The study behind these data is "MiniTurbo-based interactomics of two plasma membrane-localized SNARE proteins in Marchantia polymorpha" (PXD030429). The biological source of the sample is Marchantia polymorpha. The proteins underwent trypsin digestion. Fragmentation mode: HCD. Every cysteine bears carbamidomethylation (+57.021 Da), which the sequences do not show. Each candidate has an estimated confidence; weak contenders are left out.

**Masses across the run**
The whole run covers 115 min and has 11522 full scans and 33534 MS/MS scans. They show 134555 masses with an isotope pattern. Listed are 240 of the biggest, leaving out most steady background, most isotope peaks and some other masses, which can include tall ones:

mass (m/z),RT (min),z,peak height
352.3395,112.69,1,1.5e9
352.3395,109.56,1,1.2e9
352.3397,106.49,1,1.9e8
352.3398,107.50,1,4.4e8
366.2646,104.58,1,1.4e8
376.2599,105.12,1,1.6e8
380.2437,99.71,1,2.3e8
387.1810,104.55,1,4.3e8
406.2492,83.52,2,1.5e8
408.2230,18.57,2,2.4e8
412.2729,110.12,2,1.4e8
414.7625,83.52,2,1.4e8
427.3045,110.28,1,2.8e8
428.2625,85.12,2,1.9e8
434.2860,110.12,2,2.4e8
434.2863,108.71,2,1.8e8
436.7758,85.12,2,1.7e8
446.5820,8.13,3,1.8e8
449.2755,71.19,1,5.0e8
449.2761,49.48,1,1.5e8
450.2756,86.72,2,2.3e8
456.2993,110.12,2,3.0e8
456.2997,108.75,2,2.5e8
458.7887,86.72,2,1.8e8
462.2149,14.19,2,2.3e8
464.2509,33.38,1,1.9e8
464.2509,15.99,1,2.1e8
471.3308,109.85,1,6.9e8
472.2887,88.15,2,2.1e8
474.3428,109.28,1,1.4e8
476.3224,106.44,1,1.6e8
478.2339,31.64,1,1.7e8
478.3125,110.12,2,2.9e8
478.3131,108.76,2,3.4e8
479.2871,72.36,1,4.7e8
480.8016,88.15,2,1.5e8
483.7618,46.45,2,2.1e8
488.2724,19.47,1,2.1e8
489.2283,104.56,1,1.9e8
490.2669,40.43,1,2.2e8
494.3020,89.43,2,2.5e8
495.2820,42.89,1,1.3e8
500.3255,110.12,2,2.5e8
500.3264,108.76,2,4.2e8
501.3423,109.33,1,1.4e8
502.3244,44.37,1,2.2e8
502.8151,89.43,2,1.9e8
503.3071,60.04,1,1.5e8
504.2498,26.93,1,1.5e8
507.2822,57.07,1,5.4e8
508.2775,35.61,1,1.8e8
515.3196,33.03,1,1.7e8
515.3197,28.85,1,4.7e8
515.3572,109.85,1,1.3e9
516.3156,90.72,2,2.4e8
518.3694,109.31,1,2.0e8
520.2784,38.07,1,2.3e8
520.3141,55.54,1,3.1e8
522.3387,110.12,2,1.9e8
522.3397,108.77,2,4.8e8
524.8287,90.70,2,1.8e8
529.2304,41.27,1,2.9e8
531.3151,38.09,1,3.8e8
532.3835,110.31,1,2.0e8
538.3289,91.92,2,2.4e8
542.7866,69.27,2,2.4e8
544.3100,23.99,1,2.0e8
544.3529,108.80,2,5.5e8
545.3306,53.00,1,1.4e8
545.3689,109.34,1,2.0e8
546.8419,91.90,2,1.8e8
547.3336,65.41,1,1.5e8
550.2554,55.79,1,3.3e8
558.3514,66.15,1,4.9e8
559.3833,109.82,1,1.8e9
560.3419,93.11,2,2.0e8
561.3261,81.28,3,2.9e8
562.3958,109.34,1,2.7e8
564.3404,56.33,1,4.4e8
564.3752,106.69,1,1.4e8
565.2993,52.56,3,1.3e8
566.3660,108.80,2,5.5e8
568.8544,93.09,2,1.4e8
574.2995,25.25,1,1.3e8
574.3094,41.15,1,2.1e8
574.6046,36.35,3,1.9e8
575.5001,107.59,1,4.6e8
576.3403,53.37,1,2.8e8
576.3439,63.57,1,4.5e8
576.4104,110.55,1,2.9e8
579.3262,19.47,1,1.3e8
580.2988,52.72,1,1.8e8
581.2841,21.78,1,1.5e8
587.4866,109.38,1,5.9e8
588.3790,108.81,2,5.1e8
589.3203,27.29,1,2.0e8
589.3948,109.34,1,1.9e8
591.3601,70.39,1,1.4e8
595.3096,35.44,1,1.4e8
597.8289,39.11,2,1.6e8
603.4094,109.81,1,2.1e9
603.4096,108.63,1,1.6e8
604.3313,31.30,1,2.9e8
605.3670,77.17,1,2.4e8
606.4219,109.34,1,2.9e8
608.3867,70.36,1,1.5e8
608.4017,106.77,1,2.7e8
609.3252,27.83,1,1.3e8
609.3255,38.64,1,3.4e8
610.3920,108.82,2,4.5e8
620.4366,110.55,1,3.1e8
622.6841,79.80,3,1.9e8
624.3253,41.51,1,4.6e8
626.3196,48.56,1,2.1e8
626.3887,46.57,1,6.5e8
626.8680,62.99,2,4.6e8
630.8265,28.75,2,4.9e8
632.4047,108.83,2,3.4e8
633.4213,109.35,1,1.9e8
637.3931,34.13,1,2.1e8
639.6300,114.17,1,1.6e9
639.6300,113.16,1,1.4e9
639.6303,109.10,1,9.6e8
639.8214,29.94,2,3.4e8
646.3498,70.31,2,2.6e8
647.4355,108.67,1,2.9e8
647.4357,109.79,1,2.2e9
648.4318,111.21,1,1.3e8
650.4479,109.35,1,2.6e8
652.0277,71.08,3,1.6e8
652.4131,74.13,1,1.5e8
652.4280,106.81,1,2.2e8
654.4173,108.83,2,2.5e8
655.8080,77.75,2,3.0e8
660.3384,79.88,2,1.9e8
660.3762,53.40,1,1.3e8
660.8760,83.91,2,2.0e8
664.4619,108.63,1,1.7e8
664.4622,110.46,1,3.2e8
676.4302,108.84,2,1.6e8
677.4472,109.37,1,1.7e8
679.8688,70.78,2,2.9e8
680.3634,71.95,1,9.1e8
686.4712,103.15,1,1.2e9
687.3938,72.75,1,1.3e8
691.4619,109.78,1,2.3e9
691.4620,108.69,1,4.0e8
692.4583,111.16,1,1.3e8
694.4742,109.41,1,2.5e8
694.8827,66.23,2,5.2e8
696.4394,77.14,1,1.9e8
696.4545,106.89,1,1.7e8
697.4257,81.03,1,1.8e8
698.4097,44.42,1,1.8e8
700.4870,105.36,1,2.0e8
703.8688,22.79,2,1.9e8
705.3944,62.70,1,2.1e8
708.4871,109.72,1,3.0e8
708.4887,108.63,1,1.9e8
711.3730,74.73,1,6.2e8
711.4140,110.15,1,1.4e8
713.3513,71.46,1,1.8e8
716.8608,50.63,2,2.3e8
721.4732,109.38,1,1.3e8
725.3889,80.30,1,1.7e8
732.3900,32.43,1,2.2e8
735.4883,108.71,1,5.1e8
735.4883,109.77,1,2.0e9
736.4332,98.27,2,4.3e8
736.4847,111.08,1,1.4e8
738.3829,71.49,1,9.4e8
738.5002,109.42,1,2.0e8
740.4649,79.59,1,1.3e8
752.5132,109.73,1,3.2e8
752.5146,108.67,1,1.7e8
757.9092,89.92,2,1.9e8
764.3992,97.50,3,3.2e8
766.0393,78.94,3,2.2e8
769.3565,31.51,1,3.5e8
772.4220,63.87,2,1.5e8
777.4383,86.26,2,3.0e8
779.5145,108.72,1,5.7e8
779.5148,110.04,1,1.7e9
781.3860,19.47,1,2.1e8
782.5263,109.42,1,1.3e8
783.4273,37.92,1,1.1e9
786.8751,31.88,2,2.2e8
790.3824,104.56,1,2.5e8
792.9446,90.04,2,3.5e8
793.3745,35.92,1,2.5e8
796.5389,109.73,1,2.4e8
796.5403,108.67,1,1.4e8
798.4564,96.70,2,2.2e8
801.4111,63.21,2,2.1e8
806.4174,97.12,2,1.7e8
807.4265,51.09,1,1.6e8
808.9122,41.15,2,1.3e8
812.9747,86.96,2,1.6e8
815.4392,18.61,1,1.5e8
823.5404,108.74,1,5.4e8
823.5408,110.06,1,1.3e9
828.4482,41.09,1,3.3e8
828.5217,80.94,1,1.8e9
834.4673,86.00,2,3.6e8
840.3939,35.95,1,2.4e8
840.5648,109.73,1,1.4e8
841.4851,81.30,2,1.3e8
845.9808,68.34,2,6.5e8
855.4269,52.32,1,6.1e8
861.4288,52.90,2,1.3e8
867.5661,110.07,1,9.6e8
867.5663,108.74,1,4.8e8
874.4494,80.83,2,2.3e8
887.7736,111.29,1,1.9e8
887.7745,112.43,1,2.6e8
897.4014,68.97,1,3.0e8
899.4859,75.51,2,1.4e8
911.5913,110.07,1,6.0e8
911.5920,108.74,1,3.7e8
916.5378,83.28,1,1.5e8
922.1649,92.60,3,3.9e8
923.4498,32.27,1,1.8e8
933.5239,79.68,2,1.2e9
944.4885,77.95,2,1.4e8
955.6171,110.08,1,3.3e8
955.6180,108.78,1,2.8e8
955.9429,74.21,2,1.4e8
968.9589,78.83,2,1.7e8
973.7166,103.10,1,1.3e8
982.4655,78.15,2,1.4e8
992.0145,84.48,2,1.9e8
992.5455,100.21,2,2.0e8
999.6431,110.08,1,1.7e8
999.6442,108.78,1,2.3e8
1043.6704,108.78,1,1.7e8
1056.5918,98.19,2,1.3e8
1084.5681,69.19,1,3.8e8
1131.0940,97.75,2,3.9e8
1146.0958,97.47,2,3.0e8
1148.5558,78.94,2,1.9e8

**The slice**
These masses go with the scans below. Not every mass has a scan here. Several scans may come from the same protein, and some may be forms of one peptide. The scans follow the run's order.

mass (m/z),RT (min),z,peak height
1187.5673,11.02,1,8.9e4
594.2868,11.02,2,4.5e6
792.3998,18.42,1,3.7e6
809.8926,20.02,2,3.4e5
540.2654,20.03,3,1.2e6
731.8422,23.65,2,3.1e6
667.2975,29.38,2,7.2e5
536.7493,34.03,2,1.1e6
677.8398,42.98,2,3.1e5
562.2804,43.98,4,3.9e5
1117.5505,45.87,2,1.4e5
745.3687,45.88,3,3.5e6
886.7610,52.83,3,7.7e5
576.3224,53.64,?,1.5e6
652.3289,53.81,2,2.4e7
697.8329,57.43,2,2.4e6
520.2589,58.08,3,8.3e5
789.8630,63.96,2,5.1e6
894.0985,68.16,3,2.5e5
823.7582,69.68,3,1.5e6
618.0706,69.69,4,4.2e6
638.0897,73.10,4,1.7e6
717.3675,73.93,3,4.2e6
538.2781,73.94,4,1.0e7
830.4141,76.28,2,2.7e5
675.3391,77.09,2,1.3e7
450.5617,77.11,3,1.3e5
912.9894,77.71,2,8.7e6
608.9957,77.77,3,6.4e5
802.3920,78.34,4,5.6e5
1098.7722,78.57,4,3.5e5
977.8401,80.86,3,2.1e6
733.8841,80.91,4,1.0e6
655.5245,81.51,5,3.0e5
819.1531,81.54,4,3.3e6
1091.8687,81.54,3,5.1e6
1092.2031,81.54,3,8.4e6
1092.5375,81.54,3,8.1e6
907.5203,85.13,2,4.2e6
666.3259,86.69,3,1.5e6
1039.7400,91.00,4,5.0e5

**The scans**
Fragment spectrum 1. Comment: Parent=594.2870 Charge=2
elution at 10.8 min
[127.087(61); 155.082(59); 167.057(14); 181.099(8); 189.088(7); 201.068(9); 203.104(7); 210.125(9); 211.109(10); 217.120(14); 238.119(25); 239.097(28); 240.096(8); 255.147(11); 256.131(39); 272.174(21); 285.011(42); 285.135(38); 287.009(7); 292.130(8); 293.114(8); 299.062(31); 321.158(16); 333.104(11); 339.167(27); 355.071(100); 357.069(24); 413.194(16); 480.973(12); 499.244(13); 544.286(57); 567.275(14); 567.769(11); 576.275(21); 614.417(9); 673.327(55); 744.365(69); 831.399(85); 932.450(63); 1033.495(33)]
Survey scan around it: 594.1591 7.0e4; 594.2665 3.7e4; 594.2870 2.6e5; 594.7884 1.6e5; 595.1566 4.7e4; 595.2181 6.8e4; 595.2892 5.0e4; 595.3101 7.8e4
Proposed peptide: GPTTSAEGSQPR (0.99)
From: Ubiquitin-like domain-containing protein (Mp_7g19730, A0AAF6C1J3)
Explained peaks: 127.09: a2, 155.08: b2, 189.09: internal TS, 203.10: internal TT, 238.12: b3-18, 255.15: y2-17, 256.13: b3, 272.17: y2, 339.17: b4-18, 544.29: y5, 673.33: y6, 744.37: y7, 831.40: y8, 932.45: y9, 1033.50: y10

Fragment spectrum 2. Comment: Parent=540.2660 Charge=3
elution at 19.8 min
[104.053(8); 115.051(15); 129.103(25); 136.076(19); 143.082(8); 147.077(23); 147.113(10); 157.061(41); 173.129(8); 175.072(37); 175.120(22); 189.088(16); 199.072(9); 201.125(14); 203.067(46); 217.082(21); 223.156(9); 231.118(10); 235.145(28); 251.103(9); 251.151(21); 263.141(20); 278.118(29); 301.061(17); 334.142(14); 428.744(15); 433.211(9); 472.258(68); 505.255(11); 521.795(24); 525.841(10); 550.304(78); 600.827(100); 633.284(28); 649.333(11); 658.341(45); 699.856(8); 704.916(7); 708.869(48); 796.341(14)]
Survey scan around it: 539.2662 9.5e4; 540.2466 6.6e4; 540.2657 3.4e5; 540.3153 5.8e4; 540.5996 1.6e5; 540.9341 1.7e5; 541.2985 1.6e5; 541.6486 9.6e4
Proposed peptide: SDTDTGVSGGATAPARR (0.99)
From: Ubiquitin-like domain-containing protein (Mp_7g19730, A0AAF6C1J3)
Explained peaks: 115.05: internal GG, 175.07: a2, 175.12: y1, 189.09: internal DT-28, 199.07: internal DT-18, 203.07: b2, 217.08: internal DT, 428.74: y9^2, 472.26: y10^2, 521.80: y11^2, 550.30: y12^2, 600.83: y13^2, 649.33: y14-18^2, 658.34: y14^2, 699.86: y15-18^2, 708.87: y15^2

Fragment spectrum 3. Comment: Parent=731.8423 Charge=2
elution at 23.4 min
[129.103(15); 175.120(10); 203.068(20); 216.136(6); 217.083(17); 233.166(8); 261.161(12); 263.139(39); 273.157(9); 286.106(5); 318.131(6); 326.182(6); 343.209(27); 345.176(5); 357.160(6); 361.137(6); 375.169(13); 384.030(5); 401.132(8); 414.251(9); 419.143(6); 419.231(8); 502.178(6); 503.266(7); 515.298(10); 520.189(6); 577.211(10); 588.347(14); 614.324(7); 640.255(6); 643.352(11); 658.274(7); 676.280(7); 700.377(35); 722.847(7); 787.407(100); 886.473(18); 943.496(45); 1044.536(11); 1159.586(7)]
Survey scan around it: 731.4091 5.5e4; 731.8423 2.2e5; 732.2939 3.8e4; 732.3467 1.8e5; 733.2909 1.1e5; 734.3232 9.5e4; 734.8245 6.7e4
Proposed peptide: SDTDTGVSGGATAPAR (0.99)
From: Ubiquitin-like domain-containing protein (Mp_7g19730, A0AAF6C1J3)
Explained peaks: 175.12: y1, 203.07: b2, 217.08: internal DT, 286.11: b3-18, 318.13: internal TDT, 326.18: y3-17, 343.21: y3, 345.18: internal TGVS, 401.13: b4-18, 414.25: y4, 419.14: b4, 502.18: b5-18, 515.30: y5, 520.19: b5, 577.21: b6, 643.35: y7, 658.27: b7-18, 676.28: b7, 700.38: y8, 722.85: parent-18^2, 787.41: y9, 886.47: y10, 943.50: y11, 1044.54: y12, 1159.59: y13

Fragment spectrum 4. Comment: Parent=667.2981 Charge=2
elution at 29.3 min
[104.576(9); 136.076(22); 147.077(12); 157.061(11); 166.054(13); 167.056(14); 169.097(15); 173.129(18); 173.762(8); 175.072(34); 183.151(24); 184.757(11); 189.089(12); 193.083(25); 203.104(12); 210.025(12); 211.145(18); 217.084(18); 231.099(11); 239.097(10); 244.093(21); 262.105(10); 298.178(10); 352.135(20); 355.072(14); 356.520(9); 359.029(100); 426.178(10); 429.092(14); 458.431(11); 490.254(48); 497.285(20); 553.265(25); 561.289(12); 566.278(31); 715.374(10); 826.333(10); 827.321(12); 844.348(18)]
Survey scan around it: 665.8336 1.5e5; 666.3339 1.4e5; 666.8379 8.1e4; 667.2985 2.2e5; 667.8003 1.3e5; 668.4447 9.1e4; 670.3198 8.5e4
Proposed peptide: TDEGNAGQAPLSSS (0.90)
From: Ubiquitin-like domain-containing protein (Mp_7g19730, A0AAF6C1J3)
Explained peaks: 175.07: y2-18, 189.09: a2, 193.08: y2, 217.08: b2, 262.11: y3-18, 298.18: internal PLS, 490.25: y5, 561.29: y6, 826.33: b9-18, 827.32: b9-17, 844.35: b9

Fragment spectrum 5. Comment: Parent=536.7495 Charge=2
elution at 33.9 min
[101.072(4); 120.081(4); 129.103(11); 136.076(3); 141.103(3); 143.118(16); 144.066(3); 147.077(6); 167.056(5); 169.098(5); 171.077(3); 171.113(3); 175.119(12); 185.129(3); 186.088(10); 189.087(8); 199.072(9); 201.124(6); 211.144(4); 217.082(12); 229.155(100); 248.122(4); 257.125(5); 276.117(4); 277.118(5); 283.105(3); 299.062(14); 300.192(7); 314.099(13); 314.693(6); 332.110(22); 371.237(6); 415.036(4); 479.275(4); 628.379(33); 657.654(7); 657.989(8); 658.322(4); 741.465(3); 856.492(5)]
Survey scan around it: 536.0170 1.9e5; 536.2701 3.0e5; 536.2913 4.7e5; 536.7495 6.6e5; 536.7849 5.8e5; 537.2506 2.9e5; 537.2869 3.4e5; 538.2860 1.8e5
Against scan 4, the neutral mass is about 261.10 Da lighter. The peaks in common include scan 4's b2. Shifted by that mass: scan 4's y5 to 229.16 (y2 here), y6 to 300.19 (y3 here).
Proposed peptide: TDEGNAGQAPL (0.60)
From: Ubiquitin-like domain-containing protein (Mp_7g19730, A0AAF6C1J3), if the peptide is right
Explained peaks: 101.07: immonium Q, 189.09: a2, 199.07: b2-18, 211.14: y2-18, 217.08: b2, 229.16: y2, 257.13: internal AGQ, 300.19: y3

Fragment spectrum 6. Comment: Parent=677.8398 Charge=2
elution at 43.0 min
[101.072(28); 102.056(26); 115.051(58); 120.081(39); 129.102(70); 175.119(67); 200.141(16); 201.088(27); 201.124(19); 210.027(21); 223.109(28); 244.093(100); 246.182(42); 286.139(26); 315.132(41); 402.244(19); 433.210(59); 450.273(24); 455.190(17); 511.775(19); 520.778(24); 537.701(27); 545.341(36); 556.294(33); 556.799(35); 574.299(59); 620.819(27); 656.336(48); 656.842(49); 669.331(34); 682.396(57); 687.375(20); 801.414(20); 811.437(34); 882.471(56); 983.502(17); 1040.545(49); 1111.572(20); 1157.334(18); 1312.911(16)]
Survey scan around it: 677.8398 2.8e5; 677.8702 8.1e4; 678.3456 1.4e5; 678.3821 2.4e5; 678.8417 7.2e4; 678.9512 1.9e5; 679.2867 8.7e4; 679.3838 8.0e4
Proposed peptide: [Carbamyl]-AEAGTAEHGLTVR (0.90)
From: Ubiquitin-like domain-containing protein (Mp_7g19730, A0AAF6C1J3)
Explained peaks: 102.06: immonium E, 115.05: b1, 175.12: y1, 201.09: internal EA, 201.12: internal TV, 244.09: b2, 315.13: b3, 455.19: b5-18, 511.78: y10-18^2, 520.78: y10^2, 545.34: y5, 556.29: y11^2, 556.80: y11^2 13C, 620.82: y12^2, 669.33: parent-17^2, 682.40: y6, 811.44: y7, 882.47: y8, 1040.55: y10, 1111.57: y11

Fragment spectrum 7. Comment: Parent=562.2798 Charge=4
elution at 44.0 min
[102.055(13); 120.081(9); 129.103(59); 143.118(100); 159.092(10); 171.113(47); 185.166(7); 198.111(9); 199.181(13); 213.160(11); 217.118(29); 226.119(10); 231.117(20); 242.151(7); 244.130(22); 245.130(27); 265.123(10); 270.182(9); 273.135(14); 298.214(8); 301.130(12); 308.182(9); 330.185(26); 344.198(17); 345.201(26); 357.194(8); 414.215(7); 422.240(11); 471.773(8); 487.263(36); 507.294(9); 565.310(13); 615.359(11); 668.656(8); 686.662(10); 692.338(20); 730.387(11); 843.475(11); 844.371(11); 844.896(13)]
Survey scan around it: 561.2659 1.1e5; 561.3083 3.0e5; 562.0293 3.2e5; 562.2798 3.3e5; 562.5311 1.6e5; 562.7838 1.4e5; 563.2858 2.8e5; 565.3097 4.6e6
Proposed peptide: GLASTKGDEDEEAVLDKPASGR as its M+1 isotope (0.90)
From: DEAD-box RNA helicase (AXG93_3310s1060, A0A176W0W1)
Explained peaks: 102.06: immonium E, 143.12: a2, 171.11: b2, 185.17: internal VL-28, 213.16: internal VL, 242.15: b3, 244.13: y7^3, 308.18: b7^2, 422.24: y8^2, 471.77: y9^2, 487.26: y5, 507.29: y10^2, 615.36: y6, 668.66: y19^3, 692.34: y20^3, 843.48: y8

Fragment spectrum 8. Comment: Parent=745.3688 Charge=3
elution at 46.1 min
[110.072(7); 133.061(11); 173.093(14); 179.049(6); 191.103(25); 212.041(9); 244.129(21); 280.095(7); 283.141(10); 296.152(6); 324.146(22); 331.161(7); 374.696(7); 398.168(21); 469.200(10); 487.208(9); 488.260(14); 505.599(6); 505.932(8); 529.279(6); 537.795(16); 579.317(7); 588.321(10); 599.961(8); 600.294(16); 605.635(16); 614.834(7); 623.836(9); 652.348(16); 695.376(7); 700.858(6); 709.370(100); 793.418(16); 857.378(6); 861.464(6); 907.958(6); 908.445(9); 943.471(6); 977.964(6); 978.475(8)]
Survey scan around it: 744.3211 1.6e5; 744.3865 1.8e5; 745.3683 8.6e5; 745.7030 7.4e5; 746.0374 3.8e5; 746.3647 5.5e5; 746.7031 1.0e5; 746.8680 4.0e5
Proposed peptide: SRPAAGAHINVTAGNPANDASATA (0.99)
From: Ubiquitin-like domain-containing protein (Mp_7g19730, A0AAF6C1J3)
Explained peaks: 110.07: immonium H, 173.09: y2-18, 191.10: y2, 244.13: y3-18, 283.14: internal NPA, 331.16: y4-18, 374.70: b8^2, 398.17: internal PAND, 488.26: b10^2, 529.28: b11-17^2, 537.80: b11^2, 579.32: b12-18^2, 588.32: b12^2, 614.83: b13-18^2, 623.84: b13^2, 652.35: b14^2, 700.86: b15-17^2, 709.37: b15^2, 793.42: b17^2, 861.46: b9, 907.96: b19^2, 943.47: b20^2, 978.48: b21-17^2

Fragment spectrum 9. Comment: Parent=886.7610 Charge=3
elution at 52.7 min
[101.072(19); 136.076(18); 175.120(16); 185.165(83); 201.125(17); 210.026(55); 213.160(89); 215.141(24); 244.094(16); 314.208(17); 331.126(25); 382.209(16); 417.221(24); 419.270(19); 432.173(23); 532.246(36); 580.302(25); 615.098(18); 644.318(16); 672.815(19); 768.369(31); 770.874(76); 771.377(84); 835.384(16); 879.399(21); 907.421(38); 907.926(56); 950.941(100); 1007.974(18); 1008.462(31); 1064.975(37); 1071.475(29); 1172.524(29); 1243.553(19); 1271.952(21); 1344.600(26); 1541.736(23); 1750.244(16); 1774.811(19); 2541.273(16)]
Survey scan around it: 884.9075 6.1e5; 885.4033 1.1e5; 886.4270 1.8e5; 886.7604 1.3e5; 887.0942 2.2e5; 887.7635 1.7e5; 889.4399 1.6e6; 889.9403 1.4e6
Proposed peptide: LVTSQDLSGSEPVTATSSEHVDNQR as its M+1 isotope (0.99)
From: Ubiquitin-like domain-containing protein (Mp_7g19730, A0AAF6C1J3)
Explained peaks: 101.07: immonium Q, 175.12: y1, 185.17: a2, 201.13: internal VT, 213.16: b2, 244.09: internal QD, 314.21: b3, 331.13: internal SQD, 417.22: y3, 432.17: internal TSQD, 532.25: y4, 644.32: b6, 672.82: y12^2, 768.37: y6, 770.87: y14^2, 771.38: y14^2 13C, 835.38: y15^2, 879.40: y7-18, 907.42: y17^2, 907.93: y17^2 13C, 950.94: y18^2, 1064.98: y20^2, 1071.48: y9, 1172.52: y10, 1243.55: y11, 1344.60: y12

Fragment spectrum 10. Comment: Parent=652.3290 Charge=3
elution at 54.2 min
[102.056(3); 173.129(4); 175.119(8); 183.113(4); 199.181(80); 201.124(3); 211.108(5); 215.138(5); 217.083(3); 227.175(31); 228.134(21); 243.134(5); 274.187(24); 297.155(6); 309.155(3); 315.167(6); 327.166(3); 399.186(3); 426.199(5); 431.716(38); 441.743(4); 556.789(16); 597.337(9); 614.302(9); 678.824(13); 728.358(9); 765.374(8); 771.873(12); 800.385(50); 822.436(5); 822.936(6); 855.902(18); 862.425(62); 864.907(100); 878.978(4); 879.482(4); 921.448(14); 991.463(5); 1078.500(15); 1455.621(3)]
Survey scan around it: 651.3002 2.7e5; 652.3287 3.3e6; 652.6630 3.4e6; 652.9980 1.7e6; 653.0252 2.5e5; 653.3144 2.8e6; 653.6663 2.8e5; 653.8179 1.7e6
Proposed peptide: LLEGSVEDTEERPPEVR (0.99)
From: Ubiquitin-like domain-containing protein (Mp_7g19730, A0AAF6C1J3)
Explained peaks: 102.06: immonium E, 175.12: y1, 199.18: a2, 215.14: internal LE-28, 217.08: internal DT, 227.18: b2, 243.13: internal LE, 274.19: y2, 441.74: y7^2, 556.79: y9^2, 597.34: y5, 614.30: y10^2, 678.82: y11^2, 728.36: b13^2, 771.87: y13^2, 800.39: y14^2, 855.90: y15-18^2, 864.91: y15^2, 921.45: y16^2
Another precursor seems to contribute: LNSEPPNMTFR/2 at m/z 653.32, with 228.13: b2, 315.17: b3, 765.37: y6, 862.43: y7, 991.46: y8, 1078.50: y9

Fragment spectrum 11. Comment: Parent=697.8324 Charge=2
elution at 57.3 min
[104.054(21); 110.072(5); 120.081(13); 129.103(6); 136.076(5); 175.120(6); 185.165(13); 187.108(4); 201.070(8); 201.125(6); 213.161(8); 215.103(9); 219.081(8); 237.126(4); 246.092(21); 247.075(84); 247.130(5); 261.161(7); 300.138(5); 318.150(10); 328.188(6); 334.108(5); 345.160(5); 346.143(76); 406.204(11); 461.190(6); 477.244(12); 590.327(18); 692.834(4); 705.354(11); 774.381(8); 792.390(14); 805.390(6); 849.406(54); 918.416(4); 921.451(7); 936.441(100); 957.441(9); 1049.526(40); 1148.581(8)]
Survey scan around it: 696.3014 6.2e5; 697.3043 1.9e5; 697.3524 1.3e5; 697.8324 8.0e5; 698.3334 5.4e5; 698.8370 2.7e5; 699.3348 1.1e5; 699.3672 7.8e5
Proposed peptide: MDVLSGSDIASGSR (0.99)
From: Ubiquitin-like domain-containing protein (Mp_7g19730, A0AAF6C1J3)
Explained peaks: 104.05: immonium M, 175.12: y1, 185.17: internal VL-28, 187.11: internal DV-28, 201.13: internal LS, 213.16: internal VL, 215.10: internal DV, 219.08: a2, 247.08: b2, 318.15: a3, 328.19: internal DVL, 346.14: b3, 406.20: y4, 477.24: y5, 590.33: y6, 705.35: y7, 774.38: y8-18, 792.39: y8, 849.41: y9, 918.42: b9, 936.44: y10, 1049.53: y11, 1148.58: y12

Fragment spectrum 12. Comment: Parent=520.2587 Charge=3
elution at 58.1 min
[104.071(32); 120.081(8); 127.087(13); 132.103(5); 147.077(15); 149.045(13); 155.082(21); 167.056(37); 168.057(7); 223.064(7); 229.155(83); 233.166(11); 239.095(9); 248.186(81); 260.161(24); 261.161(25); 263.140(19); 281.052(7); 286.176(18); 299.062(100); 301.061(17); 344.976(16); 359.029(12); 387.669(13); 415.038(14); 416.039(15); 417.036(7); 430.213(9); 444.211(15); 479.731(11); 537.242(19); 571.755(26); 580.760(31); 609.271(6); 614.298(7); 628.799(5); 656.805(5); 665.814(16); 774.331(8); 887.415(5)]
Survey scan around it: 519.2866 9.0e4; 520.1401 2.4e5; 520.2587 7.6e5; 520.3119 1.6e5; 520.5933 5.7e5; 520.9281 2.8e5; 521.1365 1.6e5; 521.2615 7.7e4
Proposed peptide: GQQHGHEIADSLGPL (0.99)
From: Ubiquitin-like domain-containing protein (Mp_7g19730, A0AAF6C1J3)
Explained peaks: 132.10: y1, 229.16: y2, 286.18: y3, 387.67: b7^2, 444.21: b8^2, 479.73: b9^2, 537.24: b10^2, 571.76: b11-18^2, 580.76: b11^2, 656.81: b13-18^2, 665.81: b13^2, 774.33: b7, 887.42: b8

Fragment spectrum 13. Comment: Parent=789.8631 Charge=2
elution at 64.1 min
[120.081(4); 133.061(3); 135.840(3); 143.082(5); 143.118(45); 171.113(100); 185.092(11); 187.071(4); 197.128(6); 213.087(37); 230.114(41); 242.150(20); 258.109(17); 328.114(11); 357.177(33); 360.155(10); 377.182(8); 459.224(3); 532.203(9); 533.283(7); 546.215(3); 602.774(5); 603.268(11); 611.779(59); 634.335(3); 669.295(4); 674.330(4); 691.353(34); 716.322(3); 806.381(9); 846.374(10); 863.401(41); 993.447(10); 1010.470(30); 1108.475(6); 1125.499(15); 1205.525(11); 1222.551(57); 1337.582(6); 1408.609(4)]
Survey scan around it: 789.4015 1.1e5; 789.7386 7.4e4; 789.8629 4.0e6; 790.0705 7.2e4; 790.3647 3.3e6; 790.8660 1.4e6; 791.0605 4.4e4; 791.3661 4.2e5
Proposed peptide: VAADPDFGDGTRFPN (0.99)
From: Ubiquitin-like domain-containing protein (Mp_7g19730, A0AAF6C1J3)
Explained peaks: 120.08: immonium F, 133.06: y1, 143.08: internal AA, 143.12: a2, 171.11: b2, 187.07: internal AD, 213.09: y2-17, 230.11: y2, 242.15: b3, 258.11: internal AAD, 328.11: internal DPD, 357.18: b4, 360.16: y3-17, 377.18: y3, 532.20: internal PDFGD, 533.28: y4, 602.77: y11-18^2, 603.27: y11-17^2, 611.78: y11^2, 634.34: y5, 669.30: y12^2, 674.33: y6-17, 691.35: y6, 716.32: b7, 806.38: y7, 846.37: y8-17, 863.40: y8, 993.45: y9-17, 1010.47: y9, 1108.48: y10-17, 1125.50: y10, 1205.53: y11-17, 1222.55: y11, 1337.58: y12, 1408.61: y13

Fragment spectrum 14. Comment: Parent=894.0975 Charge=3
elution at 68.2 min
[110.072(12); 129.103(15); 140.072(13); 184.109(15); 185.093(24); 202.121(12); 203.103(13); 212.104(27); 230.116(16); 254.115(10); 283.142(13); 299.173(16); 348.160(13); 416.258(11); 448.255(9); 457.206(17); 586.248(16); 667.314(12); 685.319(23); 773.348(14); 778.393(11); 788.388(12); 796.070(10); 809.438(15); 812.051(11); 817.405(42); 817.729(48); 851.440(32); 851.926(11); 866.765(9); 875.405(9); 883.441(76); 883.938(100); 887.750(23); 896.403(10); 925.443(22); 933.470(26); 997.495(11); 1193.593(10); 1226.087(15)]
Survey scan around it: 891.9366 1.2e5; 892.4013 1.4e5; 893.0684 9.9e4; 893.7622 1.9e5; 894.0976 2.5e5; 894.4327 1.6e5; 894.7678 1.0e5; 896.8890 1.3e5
Proposed peptide: QTPSSGQEVPNALNAM[Oxidation]LHNEEVAAR as its M+1 isotope (0.60) / QTPSSGQEVPNALN[Deamidated]AM[Oxidation]LHNEEVAAR (0.20) / QTPSSGQEVPN[Deamidated]ALNAM[Oxidation]LHNEEVAAR (0.10)
From: Ubiquitin-like domain-containing protein (Mp_7g19730, A0AAF6C1J3)
Explained peaks, assuming the first: 110.07: immonium H, 202.12: a2, 212.10: b2-18, 230.12: b2, 283.14: internal PNA, 299.17: a3, 416.26: y4, 457.21: internal PSSGQ, 586.25: internal PSSGQE, 788.39: y7, 851.44: y16-64^2, 883.44: y16^2, 883.94: y16^2 13C, 887.75: parent-18^3, 896.40: b9-18, 925.44: y8, 997.50: y18^2

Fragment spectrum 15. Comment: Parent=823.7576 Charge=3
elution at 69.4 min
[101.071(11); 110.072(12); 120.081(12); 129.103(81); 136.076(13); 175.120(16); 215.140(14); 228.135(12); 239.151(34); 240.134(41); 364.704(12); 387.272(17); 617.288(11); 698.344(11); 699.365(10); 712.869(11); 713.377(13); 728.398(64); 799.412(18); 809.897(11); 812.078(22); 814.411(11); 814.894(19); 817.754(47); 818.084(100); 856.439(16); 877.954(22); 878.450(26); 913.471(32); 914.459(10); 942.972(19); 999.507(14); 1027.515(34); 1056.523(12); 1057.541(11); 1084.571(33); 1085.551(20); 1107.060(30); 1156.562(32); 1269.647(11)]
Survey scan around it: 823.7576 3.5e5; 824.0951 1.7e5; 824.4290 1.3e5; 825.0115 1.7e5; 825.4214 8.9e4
Proposed peptide: QKTDLEGTAQKLENGGAPEDVLR (0.99)
From: Ubiquitin-like domain-containing protein (Mp_7g19730, A0AAF6C1J3)
Explained peaks: 101.07: a1, 175.12: y1, 239.15: b2-18, 240.13: b2-17, 364.70: y6^2, 387.27: y3, 698.34: b6-17, 699.37: y13^2, 712.87: b13-18^2, 713.38: b13-17^2, 728.40: y6, 817.75: parent-18^3, 818.08: parent-17^3, 856.44: y8, 877.95: y17^2, 878.45: y17^2 13C, 913.47: y9, 1027.52: y10, 1056.52: y20^2, 1107.06: y21^2, 1156.56: y11, 1269.65: y12

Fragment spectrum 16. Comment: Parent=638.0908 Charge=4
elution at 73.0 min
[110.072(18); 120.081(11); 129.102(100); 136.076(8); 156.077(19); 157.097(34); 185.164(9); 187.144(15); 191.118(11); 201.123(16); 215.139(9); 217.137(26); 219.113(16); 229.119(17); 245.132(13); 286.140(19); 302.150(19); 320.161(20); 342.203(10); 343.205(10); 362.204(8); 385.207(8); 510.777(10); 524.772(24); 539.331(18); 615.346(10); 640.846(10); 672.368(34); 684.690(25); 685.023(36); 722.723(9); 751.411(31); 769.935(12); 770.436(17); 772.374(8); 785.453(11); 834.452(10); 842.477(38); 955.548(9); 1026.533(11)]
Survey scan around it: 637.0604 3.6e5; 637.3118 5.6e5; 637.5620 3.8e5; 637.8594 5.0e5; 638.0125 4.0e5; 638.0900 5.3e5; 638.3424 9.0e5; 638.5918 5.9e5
Proposed peptide: GVEVLPSAHIEHPESLADLHTVAK (0.60)
From: Ubiquitin-like domain-containing protein (Mp_7g19730, A0AAF6C1J3), if the peptide is right
Explained peaks: 110.07: immonium H, 129.10: a2, 157.10: b2, 201.12: y2-17, 286.14: b3, 342.20: internal EVL, 385.21: b4, 640.85: y12^2, 684.69: y19^3, 685.02: y19^3 13C, 1026.53: y19^2

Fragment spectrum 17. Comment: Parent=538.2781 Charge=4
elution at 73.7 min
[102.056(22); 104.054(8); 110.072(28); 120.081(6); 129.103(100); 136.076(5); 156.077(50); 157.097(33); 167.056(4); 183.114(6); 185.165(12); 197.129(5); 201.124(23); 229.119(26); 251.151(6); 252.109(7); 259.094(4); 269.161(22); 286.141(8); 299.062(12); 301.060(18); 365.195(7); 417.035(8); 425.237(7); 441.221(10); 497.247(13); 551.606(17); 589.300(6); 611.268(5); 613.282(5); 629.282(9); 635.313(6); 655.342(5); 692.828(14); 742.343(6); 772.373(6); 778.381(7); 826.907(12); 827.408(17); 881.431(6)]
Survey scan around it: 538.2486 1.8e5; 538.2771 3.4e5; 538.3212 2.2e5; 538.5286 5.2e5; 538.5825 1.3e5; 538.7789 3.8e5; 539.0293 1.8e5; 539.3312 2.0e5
Proposed peptide: GVEVLPSAHIEHPESLADLH (0.90)
From: Ubiquitin-like domain-containing protein (Mp_7g19730, A0AAF6C1J3)
Explained peaks: 102.06: immonium E, 110.07: immonium H, 129.10: a2, 156.08: y1, 157.10: b2, 183.11: internal SL-18, 201.12: internal SL, 229.12: internal VE, 251.15: y2-18, 269.16: y2, 286.14: b3, 441.22: y8^2, 551.61: y15^3, 589.30: y16^3, 613.28: internal PESLAD, 635.31: internal PSAHIE, 655.34: y6, 778.38: y14^2, 826.91: y15^2, 827.41: y15^2 13C, 881.43: y8

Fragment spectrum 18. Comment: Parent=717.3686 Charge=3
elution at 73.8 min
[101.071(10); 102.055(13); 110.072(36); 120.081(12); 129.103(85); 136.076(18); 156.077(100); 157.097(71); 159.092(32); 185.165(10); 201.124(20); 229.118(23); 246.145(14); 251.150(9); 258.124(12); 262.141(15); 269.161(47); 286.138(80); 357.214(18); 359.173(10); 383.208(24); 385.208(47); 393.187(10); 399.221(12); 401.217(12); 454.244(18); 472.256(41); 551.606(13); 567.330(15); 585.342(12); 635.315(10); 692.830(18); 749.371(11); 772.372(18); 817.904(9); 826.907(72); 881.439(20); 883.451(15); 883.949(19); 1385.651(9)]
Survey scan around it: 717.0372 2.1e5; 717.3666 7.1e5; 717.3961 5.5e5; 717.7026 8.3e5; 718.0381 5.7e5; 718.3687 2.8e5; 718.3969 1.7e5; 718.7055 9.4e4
The same neutral mass as scan 17, at another charge and at about the same time. Shared peaks include that scan's b2, b3, y1, y2, y8 and y15^2.
Proposed peptide: GVEVLPSAHIEHPESLADLH (0.90)
From: Ubiquitin-like domain-containing protein (Mp_7g19730, A0AAF6C1J3)
Explained peaks: 102.06: immonium E, 110.07: immonium H, 129.10: a2, 156.08: y1, 157.10: b2, 201.12: internal SL, 229.12: internal VE, 251.15: y2-18, 269.16: y2, 286.14: b3, 357.21: a4, 385.21: b4, 393.19: internal PSAH, 635.32: internal PSAHIE, 817.90: y15-18^2, 826.91: y15^2, 881.44: y8, 883.45: y16^2, 883.95: y16^2 13C

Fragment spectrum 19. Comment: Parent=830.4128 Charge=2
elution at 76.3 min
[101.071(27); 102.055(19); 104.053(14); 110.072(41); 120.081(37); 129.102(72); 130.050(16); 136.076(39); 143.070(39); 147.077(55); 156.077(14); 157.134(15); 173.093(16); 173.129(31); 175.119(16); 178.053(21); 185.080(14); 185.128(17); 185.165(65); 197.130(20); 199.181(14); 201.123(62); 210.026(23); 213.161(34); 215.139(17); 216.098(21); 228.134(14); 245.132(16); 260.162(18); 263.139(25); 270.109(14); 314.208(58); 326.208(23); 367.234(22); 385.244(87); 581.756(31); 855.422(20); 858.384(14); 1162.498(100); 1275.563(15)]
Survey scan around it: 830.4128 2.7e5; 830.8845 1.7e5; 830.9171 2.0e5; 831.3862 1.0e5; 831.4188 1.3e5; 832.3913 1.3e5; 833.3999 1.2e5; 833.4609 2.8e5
Proposed peptide: TVLAIPGDASDDTWAK (0.75)
From: DEAD-box RNA helicase (AXG93_3310s1060, A0A176W0W1), if the peptide is right
Explained peaks: 129.10: y1-18, 173.13: a2, 201.12: b2, 270.11: internal PGD, 314.21: b3, 367.23: b4-18, 385.24: b4, 581.76: y11^2, 1162.50: y11, 1275.56: y12

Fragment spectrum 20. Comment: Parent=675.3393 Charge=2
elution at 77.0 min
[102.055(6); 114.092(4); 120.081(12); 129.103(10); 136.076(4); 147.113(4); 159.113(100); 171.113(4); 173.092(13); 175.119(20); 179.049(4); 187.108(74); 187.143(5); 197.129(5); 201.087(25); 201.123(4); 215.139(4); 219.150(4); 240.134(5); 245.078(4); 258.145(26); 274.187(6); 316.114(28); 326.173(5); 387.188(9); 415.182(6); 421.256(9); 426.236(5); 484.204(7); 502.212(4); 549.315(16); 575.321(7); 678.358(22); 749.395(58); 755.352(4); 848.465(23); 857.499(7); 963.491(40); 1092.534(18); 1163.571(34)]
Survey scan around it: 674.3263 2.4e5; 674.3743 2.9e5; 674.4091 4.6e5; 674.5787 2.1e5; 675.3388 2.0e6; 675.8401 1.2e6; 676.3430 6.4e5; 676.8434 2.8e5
Proposed peptide: SVAEDVAEQFVR (0.99)
From: Ubiquitin-like domain-containing protein (Mp_7g19730, A0AAF6C1J3)
Explained peaks: 102.06: immonium E, 120.08: immonium F, 159.11: a2, 171.11: internal VA, 173.09: internal AE-28, 175.12: y1, 187.11: b2, 201.09: internal AE, 240.13: b3-18, 245.08: internal ED, 258.15: b3, 274.19: y2, 316.11: internal AED, 387.19: b4, 415.18: internal VAED, 421.26: y3, 484.20: b5-18, 502.21: b5, 549.32: y4, 678.36: y5, 749.40: y6, 848.47: y7, 963.49: y8, 1092.53: y9, 1163.57: y10

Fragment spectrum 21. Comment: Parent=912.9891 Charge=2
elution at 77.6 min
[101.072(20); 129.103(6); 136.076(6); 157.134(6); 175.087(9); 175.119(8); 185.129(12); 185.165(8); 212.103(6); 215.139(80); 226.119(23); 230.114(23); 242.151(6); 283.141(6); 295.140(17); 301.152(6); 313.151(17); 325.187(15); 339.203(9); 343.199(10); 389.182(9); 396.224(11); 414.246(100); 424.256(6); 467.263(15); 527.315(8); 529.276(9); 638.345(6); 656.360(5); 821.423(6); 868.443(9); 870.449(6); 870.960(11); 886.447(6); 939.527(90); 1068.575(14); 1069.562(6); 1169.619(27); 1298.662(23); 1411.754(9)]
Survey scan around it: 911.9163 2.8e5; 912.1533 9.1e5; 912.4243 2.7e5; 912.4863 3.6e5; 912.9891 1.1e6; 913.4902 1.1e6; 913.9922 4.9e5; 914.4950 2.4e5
Proposed peptide: LATQLETEPSLLDPAAR (0.99)
From: Ubiquitin-like domain-containing protein (Mp_7g19730, A0AAF6C1J3)
Explained peaks: 101.07: immonium Q, 157.13: a2, 175.12: y1, 185.13: b2, 212.10: internal TQ-18, 230.11: internal TQ, 242.15: internal QL, 283.14: internal ATQ-18, 301.15: internal ATQ, 325.19: internal TQL-18, 343.20: internal TQL, 396.22: b4-18, 414.25: y4, 527.32: b5, 529.28: y5, 638.35: b6-18, 656.36: b6, 868.44: b8-18, 886.45: b8, 939.53: y9, 1068.58: y10, 1169.62: y11, 1298.66: y12, 1411.75: b13

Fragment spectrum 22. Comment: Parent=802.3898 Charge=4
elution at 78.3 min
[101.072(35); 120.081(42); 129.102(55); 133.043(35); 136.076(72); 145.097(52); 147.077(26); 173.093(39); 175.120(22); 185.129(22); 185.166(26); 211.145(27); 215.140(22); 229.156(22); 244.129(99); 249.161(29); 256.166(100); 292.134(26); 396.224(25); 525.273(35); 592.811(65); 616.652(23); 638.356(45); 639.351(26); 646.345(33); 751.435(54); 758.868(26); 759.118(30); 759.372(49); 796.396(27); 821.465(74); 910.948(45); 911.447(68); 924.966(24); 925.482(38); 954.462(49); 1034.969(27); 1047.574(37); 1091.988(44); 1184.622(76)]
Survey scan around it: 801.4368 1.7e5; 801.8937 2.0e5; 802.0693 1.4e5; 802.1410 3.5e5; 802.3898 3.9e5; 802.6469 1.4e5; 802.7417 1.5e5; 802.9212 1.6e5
Proposed peptide: TAPGLQ[Deamidated]EILVDCSGGDADEKTPESAFVNKR as its M+1 isotope (0.70) / TAPGLQEILVDCSGGDADEKTPESAFVNKR as its M+2 isotope (0.20)
From: DEAD-box RNA helicase (AXG93_3310s1060, A0A176W0W1)
Explained peaks, assuming the first: 120.08: immonium F, 133.04: immonium C(cam), 145.10: a2, 173.09: b2, 175.12: y1, 759.12: y28^4, 759.37: y28^4 13C, 821.47: y7, 910.95: y17^2, 911.45: y17^2 13C, 954.46: y18^2, 1091.99: y20^2

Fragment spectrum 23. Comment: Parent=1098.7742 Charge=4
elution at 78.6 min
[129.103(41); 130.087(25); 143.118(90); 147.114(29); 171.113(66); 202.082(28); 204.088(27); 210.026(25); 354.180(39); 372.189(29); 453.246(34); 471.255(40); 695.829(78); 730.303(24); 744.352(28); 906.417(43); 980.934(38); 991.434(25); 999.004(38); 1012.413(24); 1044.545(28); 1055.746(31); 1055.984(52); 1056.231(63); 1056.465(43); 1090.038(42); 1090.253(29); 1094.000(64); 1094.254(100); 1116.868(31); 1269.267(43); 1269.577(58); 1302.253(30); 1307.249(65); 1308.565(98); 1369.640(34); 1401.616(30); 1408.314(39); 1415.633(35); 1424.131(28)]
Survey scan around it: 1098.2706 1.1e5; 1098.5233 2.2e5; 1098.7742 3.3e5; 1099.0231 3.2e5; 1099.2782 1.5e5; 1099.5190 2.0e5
Proposed peptide: GLNSVDTNQDFKLLEGSVEDTEERPPEVRNDQSQGTEEK as its M+2 isotope (0.55)
From: Ubiquitin-like domain-containing protein (Mp_7g19730, A0AAF6C1J3), if the peptide is right
Explained peaks: 129.10: y1-18, 130.09: y1-17, 143.12: a2, 147.11: y1, 171.11: b2, 354.18: b4-18, 372.19: b4, 453.25: b5-18, 471.26: b5, 695.83: y12^2, 906.42: y8, 1055.75: y37^4, 1055.98: y18-17^2, 1094.00: parent-17^4, 1094.25: parent-17^4 13C, 1307.25: y34^3

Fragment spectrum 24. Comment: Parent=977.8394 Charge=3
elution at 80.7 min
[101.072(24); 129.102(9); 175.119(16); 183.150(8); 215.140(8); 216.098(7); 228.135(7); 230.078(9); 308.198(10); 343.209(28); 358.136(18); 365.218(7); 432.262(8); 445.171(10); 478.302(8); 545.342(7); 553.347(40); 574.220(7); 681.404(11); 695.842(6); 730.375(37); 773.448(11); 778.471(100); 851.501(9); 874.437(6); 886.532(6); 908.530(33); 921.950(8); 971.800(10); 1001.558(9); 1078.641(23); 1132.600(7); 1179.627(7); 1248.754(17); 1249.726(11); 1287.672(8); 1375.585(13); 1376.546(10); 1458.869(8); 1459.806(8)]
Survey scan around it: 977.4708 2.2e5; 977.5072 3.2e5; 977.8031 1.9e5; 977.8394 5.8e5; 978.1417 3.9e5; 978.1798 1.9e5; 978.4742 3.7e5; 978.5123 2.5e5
Proposed peptide: NDQSQGTEEKSGNPPLGLGLGGLQPLPAR as its M+1 isotope (0.98)
From: Ubiquitin-like domain-containing protein (Mp_7g19730, A0AAF6C1J3)
Explained peaks: 101.07: immonium Q, 175.12: y1, 216.10: internal QS, 228.14: internal GLG, 230.08: b2, 308.20: internal PPL, 343.21: y3, 358.14: b3, 365.22: internal PPLG, 445.17: b4, 478.30: internal PPLGL, 553.35: y5, 681.40: y6, 778.47: y16^2, 851.50: y8, 908.53: y9, 1078.64: y11, 1179.63: y24^2, 1248.75: y13, 1375.59: b13, 1458.87: y15

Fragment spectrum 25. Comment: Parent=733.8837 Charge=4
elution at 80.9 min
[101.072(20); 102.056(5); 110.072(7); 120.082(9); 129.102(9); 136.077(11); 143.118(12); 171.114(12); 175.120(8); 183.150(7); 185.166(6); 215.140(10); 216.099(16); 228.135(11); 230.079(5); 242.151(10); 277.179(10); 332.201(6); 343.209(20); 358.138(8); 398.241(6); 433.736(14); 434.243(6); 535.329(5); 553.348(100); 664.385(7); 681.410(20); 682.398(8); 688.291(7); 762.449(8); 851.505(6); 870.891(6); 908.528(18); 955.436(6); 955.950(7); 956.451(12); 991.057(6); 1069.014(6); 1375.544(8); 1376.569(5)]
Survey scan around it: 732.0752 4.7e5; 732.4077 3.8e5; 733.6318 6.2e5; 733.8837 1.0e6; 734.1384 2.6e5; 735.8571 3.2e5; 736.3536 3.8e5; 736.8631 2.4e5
Proposed peptide: NDQSQGTEEKSGNPPLGLGLGGLQPLPAR as its M+2 isotope (0.85)
From: Ubiquitin-like domain-containing protein (Mp_7g19730, A0AAF6C1J3)
Explained peaks: 101.07: immonium Q, 102.06: immonium E, 143.12: internal LG-28, 171.11: internal LG, 175.12: y1, 216.10: internal QS, 228.14: internal GLG, 230.08: b2, 242.15: internal LQ, 277.18: y5^2, 343.21: y3, 358.14: b3, 535.33: internal PPLGLG, 553.35: y5, 664.39: y6-17, 681.41: y6, 688.29: b13^2, 851.51: y8, 908.53: y9, 955.44: b19^2, 1069.01: b22^2

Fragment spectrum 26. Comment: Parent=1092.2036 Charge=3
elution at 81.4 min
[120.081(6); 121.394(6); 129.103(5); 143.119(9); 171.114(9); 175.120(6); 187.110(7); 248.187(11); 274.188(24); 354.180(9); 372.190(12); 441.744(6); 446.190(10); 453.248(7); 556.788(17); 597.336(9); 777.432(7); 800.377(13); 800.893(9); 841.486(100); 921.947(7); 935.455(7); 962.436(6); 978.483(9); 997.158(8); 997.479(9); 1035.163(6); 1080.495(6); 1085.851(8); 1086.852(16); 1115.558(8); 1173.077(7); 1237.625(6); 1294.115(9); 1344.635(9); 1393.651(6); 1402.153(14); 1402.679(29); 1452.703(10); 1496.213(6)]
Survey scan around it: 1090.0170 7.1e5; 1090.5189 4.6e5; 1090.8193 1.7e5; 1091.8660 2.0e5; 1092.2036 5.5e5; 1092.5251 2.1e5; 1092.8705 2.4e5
Proposed peptide: GLNSVDTNQDFKLLEGSVEDTEERPPEVR as its M+1 isotope (0.90)
From: Ubiquitin-like domain-containing protein (Mp_7g19730, A0AAF6C1J3)
Explained peaks: 120.08: immonium F, 143.12: a2, 171.11: b2, 175.12: y1, 274.19: y2, 354.18: b4-18, 372.19: b4, 441.74: y7^2, 453.25: b5-18, 556.79: y9^2, 597.34: y5, 800.38: y14^2, 1035.16: y27^3, 1085.85: parent-18^3, 1115.56: y19^2, 1173.08: y20^2, 1294.12: y22^2, 1344.64: y23^2, 1393.65: y24-17^2, 1402.15: y24^2

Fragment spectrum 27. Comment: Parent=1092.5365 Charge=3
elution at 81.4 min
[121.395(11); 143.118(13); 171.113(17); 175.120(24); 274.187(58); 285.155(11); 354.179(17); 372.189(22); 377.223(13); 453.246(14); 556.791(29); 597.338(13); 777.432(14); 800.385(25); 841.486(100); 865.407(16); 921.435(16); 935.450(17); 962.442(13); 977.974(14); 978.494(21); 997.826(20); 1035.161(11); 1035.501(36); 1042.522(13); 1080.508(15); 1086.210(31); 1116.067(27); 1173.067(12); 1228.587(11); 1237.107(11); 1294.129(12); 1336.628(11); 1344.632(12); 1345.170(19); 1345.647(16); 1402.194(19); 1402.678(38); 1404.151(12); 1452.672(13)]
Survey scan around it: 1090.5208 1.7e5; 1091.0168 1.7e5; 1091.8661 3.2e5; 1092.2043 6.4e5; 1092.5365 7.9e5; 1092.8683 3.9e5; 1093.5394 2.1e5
Proposed peptide: GLNSVDTNQDFKLLEGSVEDTEERPPEVR as its M+2 isotope (0.95)
From: Ubiquitin-like domain-containing protein (Mp_7g19730, A0AAF6C1J3)
Explained peaks: 143.12: a2, 171.11: b2, 175.12: y1, 274.19: y2, 285.16: b3, 354.18: b4-18, 372.19: b4, 377.22: y6^2, 453.25: b5-18, 556.79: y9^2, 597.34: y5, 800.39: y14^2, 921.44: y16^2, 977.97: y17^2, 1035.16: y27^3, 1035.50: y27^3 13C, 1086.21: parent-17^3, 1173.07: y20^2, 1228.59: y21-17^2, 1237.11: y21^2, 1294.13: y22^2, 1344.63: y23^2, 1402.19: y24^2

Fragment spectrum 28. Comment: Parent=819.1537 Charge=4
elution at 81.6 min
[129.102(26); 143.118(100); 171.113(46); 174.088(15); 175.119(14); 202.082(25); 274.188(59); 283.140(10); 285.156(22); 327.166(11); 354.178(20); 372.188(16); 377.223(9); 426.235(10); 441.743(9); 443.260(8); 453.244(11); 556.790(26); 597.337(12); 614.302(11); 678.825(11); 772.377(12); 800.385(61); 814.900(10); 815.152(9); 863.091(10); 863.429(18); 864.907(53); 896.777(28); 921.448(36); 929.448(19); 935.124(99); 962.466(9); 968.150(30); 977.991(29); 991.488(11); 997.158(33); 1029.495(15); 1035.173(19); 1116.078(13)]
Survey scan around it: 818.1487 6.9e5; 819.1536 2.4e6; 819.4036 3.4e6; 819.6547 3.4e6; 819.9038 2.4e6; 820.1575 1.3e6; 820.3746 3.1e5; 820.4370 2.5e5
Compared with scan 10, this peptide measures about 1318.62 Da heavier. Shared peaks include scan 10's y5, y7^2, y9^2, y10^2, y11^2, y14^2, y15^2 and y16^2.
Proposed peptide: GLNSVDTNQDFKLLEGSVEDTEERPPEVR (0.99)
From: Ubiquitin-like domain-containing protein (Mp_7g19730, A0AAF6C1J3)
Explained peaks: 143.12: a2, 171.11: b2, 174.09: internal NS-28, 175.12: y1, 202.08: internal NS, 274.19: y2, 285.16: b3, 354.18: b4-18, 372.19: b4, 377.22: y6^2, 441.74: y7^2, 453.24: b5-18, 556.79: y9^2, 597.34: y5, 614.30: y10^2, 678.83: y11^2, 800.39: y14^2, 814.90: parent-17^4, 815.15: parent-17^4 13C, 863.09: y22^3, 863.43: y22^3 13C, 864.91: y15^2, 896.78: y23^3, 921.45: y16^2, 935.12: y24^3, 968.15: y25^3, 977.99: y17^2, 997.16: y26^3, 1035.17: y27^3

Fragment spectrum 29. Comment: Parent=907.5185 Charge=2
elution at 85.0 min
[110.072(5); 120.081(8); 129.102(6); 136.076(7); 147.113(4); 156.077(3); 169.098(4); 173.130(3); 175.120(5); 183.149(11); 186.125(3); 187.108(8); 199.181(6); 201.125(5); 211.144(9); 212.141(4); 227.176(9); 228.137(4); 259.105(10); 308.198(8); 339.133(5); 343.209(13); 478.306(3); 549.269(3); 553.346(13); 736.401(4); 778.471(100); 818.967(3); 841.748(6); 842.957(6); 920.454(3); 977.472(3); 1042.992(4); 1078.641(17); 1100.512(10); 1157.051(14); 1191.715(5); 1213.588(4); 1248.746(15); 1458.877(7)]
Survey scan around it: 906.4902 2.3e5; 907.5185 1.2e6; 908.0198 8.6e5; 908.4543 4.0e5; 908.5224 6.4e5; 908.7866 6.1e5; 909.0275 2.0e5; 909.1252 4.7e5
Proposed peptide: SGNPPLGLGLGGLQPLPAR (0.90)
From: Ubiquitin-like domain-containing protein (Mp_7g19730, A0AAF6C1J3)
Explained peaks: 169.10: internal PA, 175.12: y1, 183.15: internal PL-28, 211.14: internal PL, 228.14: internal GLG, 259.11: b3, 308.20: internal PPL, 339.13: b4-17, 343.21: y3, 478.31: internal PPLGL, 549.27: b6-17, 553.35: y5, 736.40: b8, 778.47: y16^2, 1078.64: y11, 1191.72: y12, 1248.75: y13, 1458.88: y15

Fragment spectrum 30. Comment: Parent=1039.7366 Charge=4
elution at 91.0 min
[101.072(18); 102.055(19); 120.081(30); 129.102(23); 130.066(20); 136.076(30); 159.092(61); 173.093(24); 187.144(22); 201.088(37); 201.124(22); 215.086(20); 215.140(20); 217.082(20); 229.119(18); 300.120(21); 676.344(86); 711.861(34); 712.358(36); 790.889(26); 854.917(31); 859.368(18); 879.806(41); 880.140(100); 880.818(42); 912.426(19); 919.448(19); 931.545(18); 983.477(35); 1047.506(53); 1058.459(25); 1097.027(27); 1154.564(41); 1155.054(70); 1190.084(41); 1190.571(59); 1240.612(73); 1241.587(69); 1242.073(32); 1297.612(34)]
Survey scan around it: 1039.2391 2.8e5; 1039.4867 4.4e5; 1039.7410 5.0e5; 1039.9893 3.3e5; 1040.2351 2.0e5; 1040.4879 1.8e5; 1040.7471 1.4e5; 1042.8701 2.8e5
Proposed peptide: EALSEEEAAQWSETITADVEQQQSAAPQRPFSDVYSR as its M+2 isotope (0.80) / EALSEEEAAQWSETITADVEQQ[Deamidated]QSAAPQRPFSDVYSR as its M+1 isotope (0.05)
From: Ubiquitin-like domain-containing protein (Mp_7g19730, A0AAF6C1J3)
Explained peaks, assuming the first: 101.07: immonium Q, 102.06: a1, 120.08: immonium F, 136.08: immonium Y, 159.09: immonium W, 173.09: a2, 187.14: internal TI-28, 201.09: b2, 201.12: internal LS, 215.14: internal TI, 217.08: internal SE, 229.12: internal VE, 676.34: y11^2, 711.86: y12^2, 712.36: y12^2 13C, 790.89: y14^2, 854.92: y15^2, 859.37: b8, 1047.51: y18^2, 1058.46: b10, 1097.03: y19^2, 1154.56: y20^2, 1190.08: y21^2, 1240.61: y22^2

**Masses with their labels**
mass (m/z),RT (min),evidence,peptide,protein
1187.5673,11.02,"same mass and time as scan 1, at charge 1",GPTTSAEGSQPR,Ubiquitin-like domain-containing protein (A0AAF6C1J3)
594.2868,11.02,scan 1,GPTTSAEGSQPR,Ubiquitin-like domain-containing protein (A0AAF6C1J3)
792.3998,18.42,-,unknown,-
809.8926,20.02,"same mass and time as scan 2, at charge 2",SDTDTGVSGGATAPARR,Ubiquitin-like domain-containing protein (A0AAF6C1J3)
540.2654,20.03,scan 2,SDTDTGVSGGATAPARR,Ubiquitin-like domain-containing protein (A0AAF6C1J3)
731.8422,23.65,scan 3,SDTDTGVSGGATAPAR,Ubiquitin-like domain-containing protein (A0AAF6C1J3)
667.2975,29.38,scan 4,TDEGNAGQAPLSSS,Ubiquitin-like domain-containing protein (A0AAF6C1J3)
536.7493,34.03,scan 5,TDEGNAGQAPL (uncertain),"Ubiquitin-like domain-containing protein (A0AAF6C1J3), if the peptide is right"
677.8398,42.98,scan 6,[Carbamyl]-AEAGTAEHGLTVR,Ubiquitin-like domain-containing protein (A0AAF6C1J3)
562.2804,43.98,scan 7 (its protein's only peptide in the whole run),GLASTKGDEDEEAVLDKPASGR as its M+1 isotope,DEAD-box RNA helicase (A0A176W0W1) (rests on one peptide)
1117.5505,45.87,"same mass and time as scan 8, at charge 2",SRPAAGAHINVTAGNPANDASATA,Ubiquitin-like domain-containing protein (A0AAF6C1J3)
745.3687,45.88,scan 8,SRPAAGAHINVTAGNPANDASATA,Ubiquitin-like domain-containing protein (A0AAF6C1J3)
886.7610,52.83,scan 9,LVTSQDLSGSEPVTATSSEHVDNQR as its M+1 isotope,Ubiquitin-like domain-containing protein (A0AAF6C1J3)
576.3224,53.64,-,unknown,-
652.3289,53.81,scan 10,LLEGSVEDTEERPPEVR,Ubiquitin-like domain-containing protein (A0AAF6C1J3)
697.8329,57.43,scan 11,MDVLSGSDIASGSR,Ubiquitin-like domain-containing protein (A0AAF6C1J3)
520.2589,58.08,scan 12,GQQHGHEIADSLGPL,Ubiquitin-like domain-containing protein (A0AAF6C1J3)
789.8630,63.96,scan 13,VAADPDFGDGTRFPN,Ubiquitin-like domain-containing protein (A0AAF6C1J3)
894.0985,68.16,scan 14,QTPSSGQEVPNALNAM[Oxidation]LHNEEVAAR as its M+1 isotope (uncertain),Ubiquitin-like domain-containing protein (A0AAF6C1J3)
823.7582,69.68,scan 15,QKTDLEGTAQKLENGGAPEDVLR,Ubiquitin-like domain-containing protein (A0AAF6C1J3)
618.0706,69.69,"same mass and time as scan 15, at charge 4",QKTDLEGTAQKLENGGAPEDVLR,Ubiquitin-like domain-containing protein (A0AAF6C1J3)
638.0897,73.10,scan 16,GVEVLPSAHIEHPESLADLHTVAK (uncertain),"Ubiquitin-like domain-containing protein (A0AAF6C1J3), if the peptide is right"
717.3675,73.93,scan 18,GVEVLPSAHIEHPESLADLH,Ubiquitin-like domain-containing protein (A0AAF6C1J3)
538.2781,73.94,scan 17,GVEVLPSAHIEHPESLADLH,Ubiquitin-like domain-containing protein (A0AAF6C1J3)
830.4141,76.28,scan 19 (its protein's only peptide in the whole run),TVLAIPGDASDDTWAK (uncertain),"DEAD-box RNA helicase (A0A176W0W1), if the peptide is right (rests on one peptide)"
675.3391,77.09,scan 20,SVAEDVAEQFVR,Ubiquitin-like domain-containing protein (A0AAF6C1J3)
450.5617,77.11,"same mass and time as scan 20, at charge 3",SVAEDVAEQFVR,Ubiquitin-like domain-containing protein (A0AAF6C1J3)
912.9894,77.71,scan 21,LATQLETEPSLLDPAAR,Ubiquitin-like domain-containing protein (A0AAF6C1J3)
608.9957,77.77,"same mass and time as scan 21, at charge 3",LATQLETEPSLLDPAAR,Ubiquitin-like domain-containing protein (A0AAF6C1J3)
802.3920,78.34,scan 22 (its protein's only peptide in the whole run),TAPGLQ[Deamidated]EILVDCSGGDADEKTPESAFVNKR as its M+1 isotope (uncertain),DEAD-box RNA helicase (A0A176W0W1) (rests on one peptide)
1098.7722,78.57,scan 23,GLNSVDTNQDFKLLEGSVEDTEERPPEVRNDQSQGTEEK as its M+2 isotope (uncertain),"Ubiquitin-like domain-containing protein (A0AAF6C1J3), if the peptide is right"
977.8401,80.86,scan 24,NDQSQGTEEKSGNPPLGLGLGGLQPLPAR as its M+1 isotope,Ubiquitin-like domain-containing protein (A0AAF6C1J3)
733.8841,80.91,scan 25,NDQSQGTEEKSGNPPLGLGLGGLQPLPAR as its M+2 isotope,Ubiquitin-like domain-containing protein (A0AAF6C1J3)
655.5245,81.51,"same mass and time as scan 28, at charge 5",GLNSVDTNQDFKLLEGSVEDTEERPPEVR,Ubiquitin-like domain-containing protein (A0AAF6C1J3)
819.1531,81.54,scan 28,GLNSVDTNQDFKLLEGSVEDTEERPPEVR,Ubiquitin-like domain-containing protein (A0AAF6C1J3)
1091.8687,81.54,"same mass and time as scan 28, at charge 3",GLNSVDTNQDFKLLEGSVEDTEERPPEVR,Ubiquitin-like domain-containing protein (A0AAF6C1J3)
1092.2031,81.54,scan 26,GLNSVDTNQDFKLLEGSVEDTEERPPEVR as its M+1 isotope,Ubiquitin-like domain-containing protein (A0AAF6C1J3)
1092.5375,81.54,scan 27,GLNSVDTNQDFKLLEGSVEDTEERPPEVR as its M+2 isotope,Ubiquitin-like domain-containing protein (A0AAF6C1J3)
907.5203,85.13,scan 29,SGNPPLGLGLGGLQPLPAR,Ubiquitin-like domain-containing protein (A0AAF6C1J3)
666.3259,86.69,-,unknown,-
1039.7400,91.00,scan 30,EALSEEEAAQWSETITADVEQQQSAAPQRPFSDVYSR as its M+2 isotope (uncertain),Ubiquitin-like domain-containing protein (A0AAF6C1J3)

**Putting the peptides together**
- Scans 1, 2, 3, 4, 6, 8, 9, 10, 11, 12, 13, 14, 15, 17, 18, 20, 21, 24, 25, 26, 27, 28, 29 and 30: 20 peptides of Ubiquitin-like domain-containing protein (Mp_7g19730, A0AAF6C1J3). These scans cover residues 344-360, 389-405, 552-564, 613-636, 744-768, 784-798, 840-851, 859-878, 883-954, 1059-1072, 1141-1165, 1179-1215, 1223-1257 and 1295-1309 of its 1326 residues. Scans 5, 16 and 23 may belong here too.
- Scans 7 and 22: 2 peptides of DEAD-box RNA helicase (AXG93_3310s1060, A0A176W0W1). These scans cover residues 421-442 and 808-837 of its 995 residues. Scan 19 may belong here too.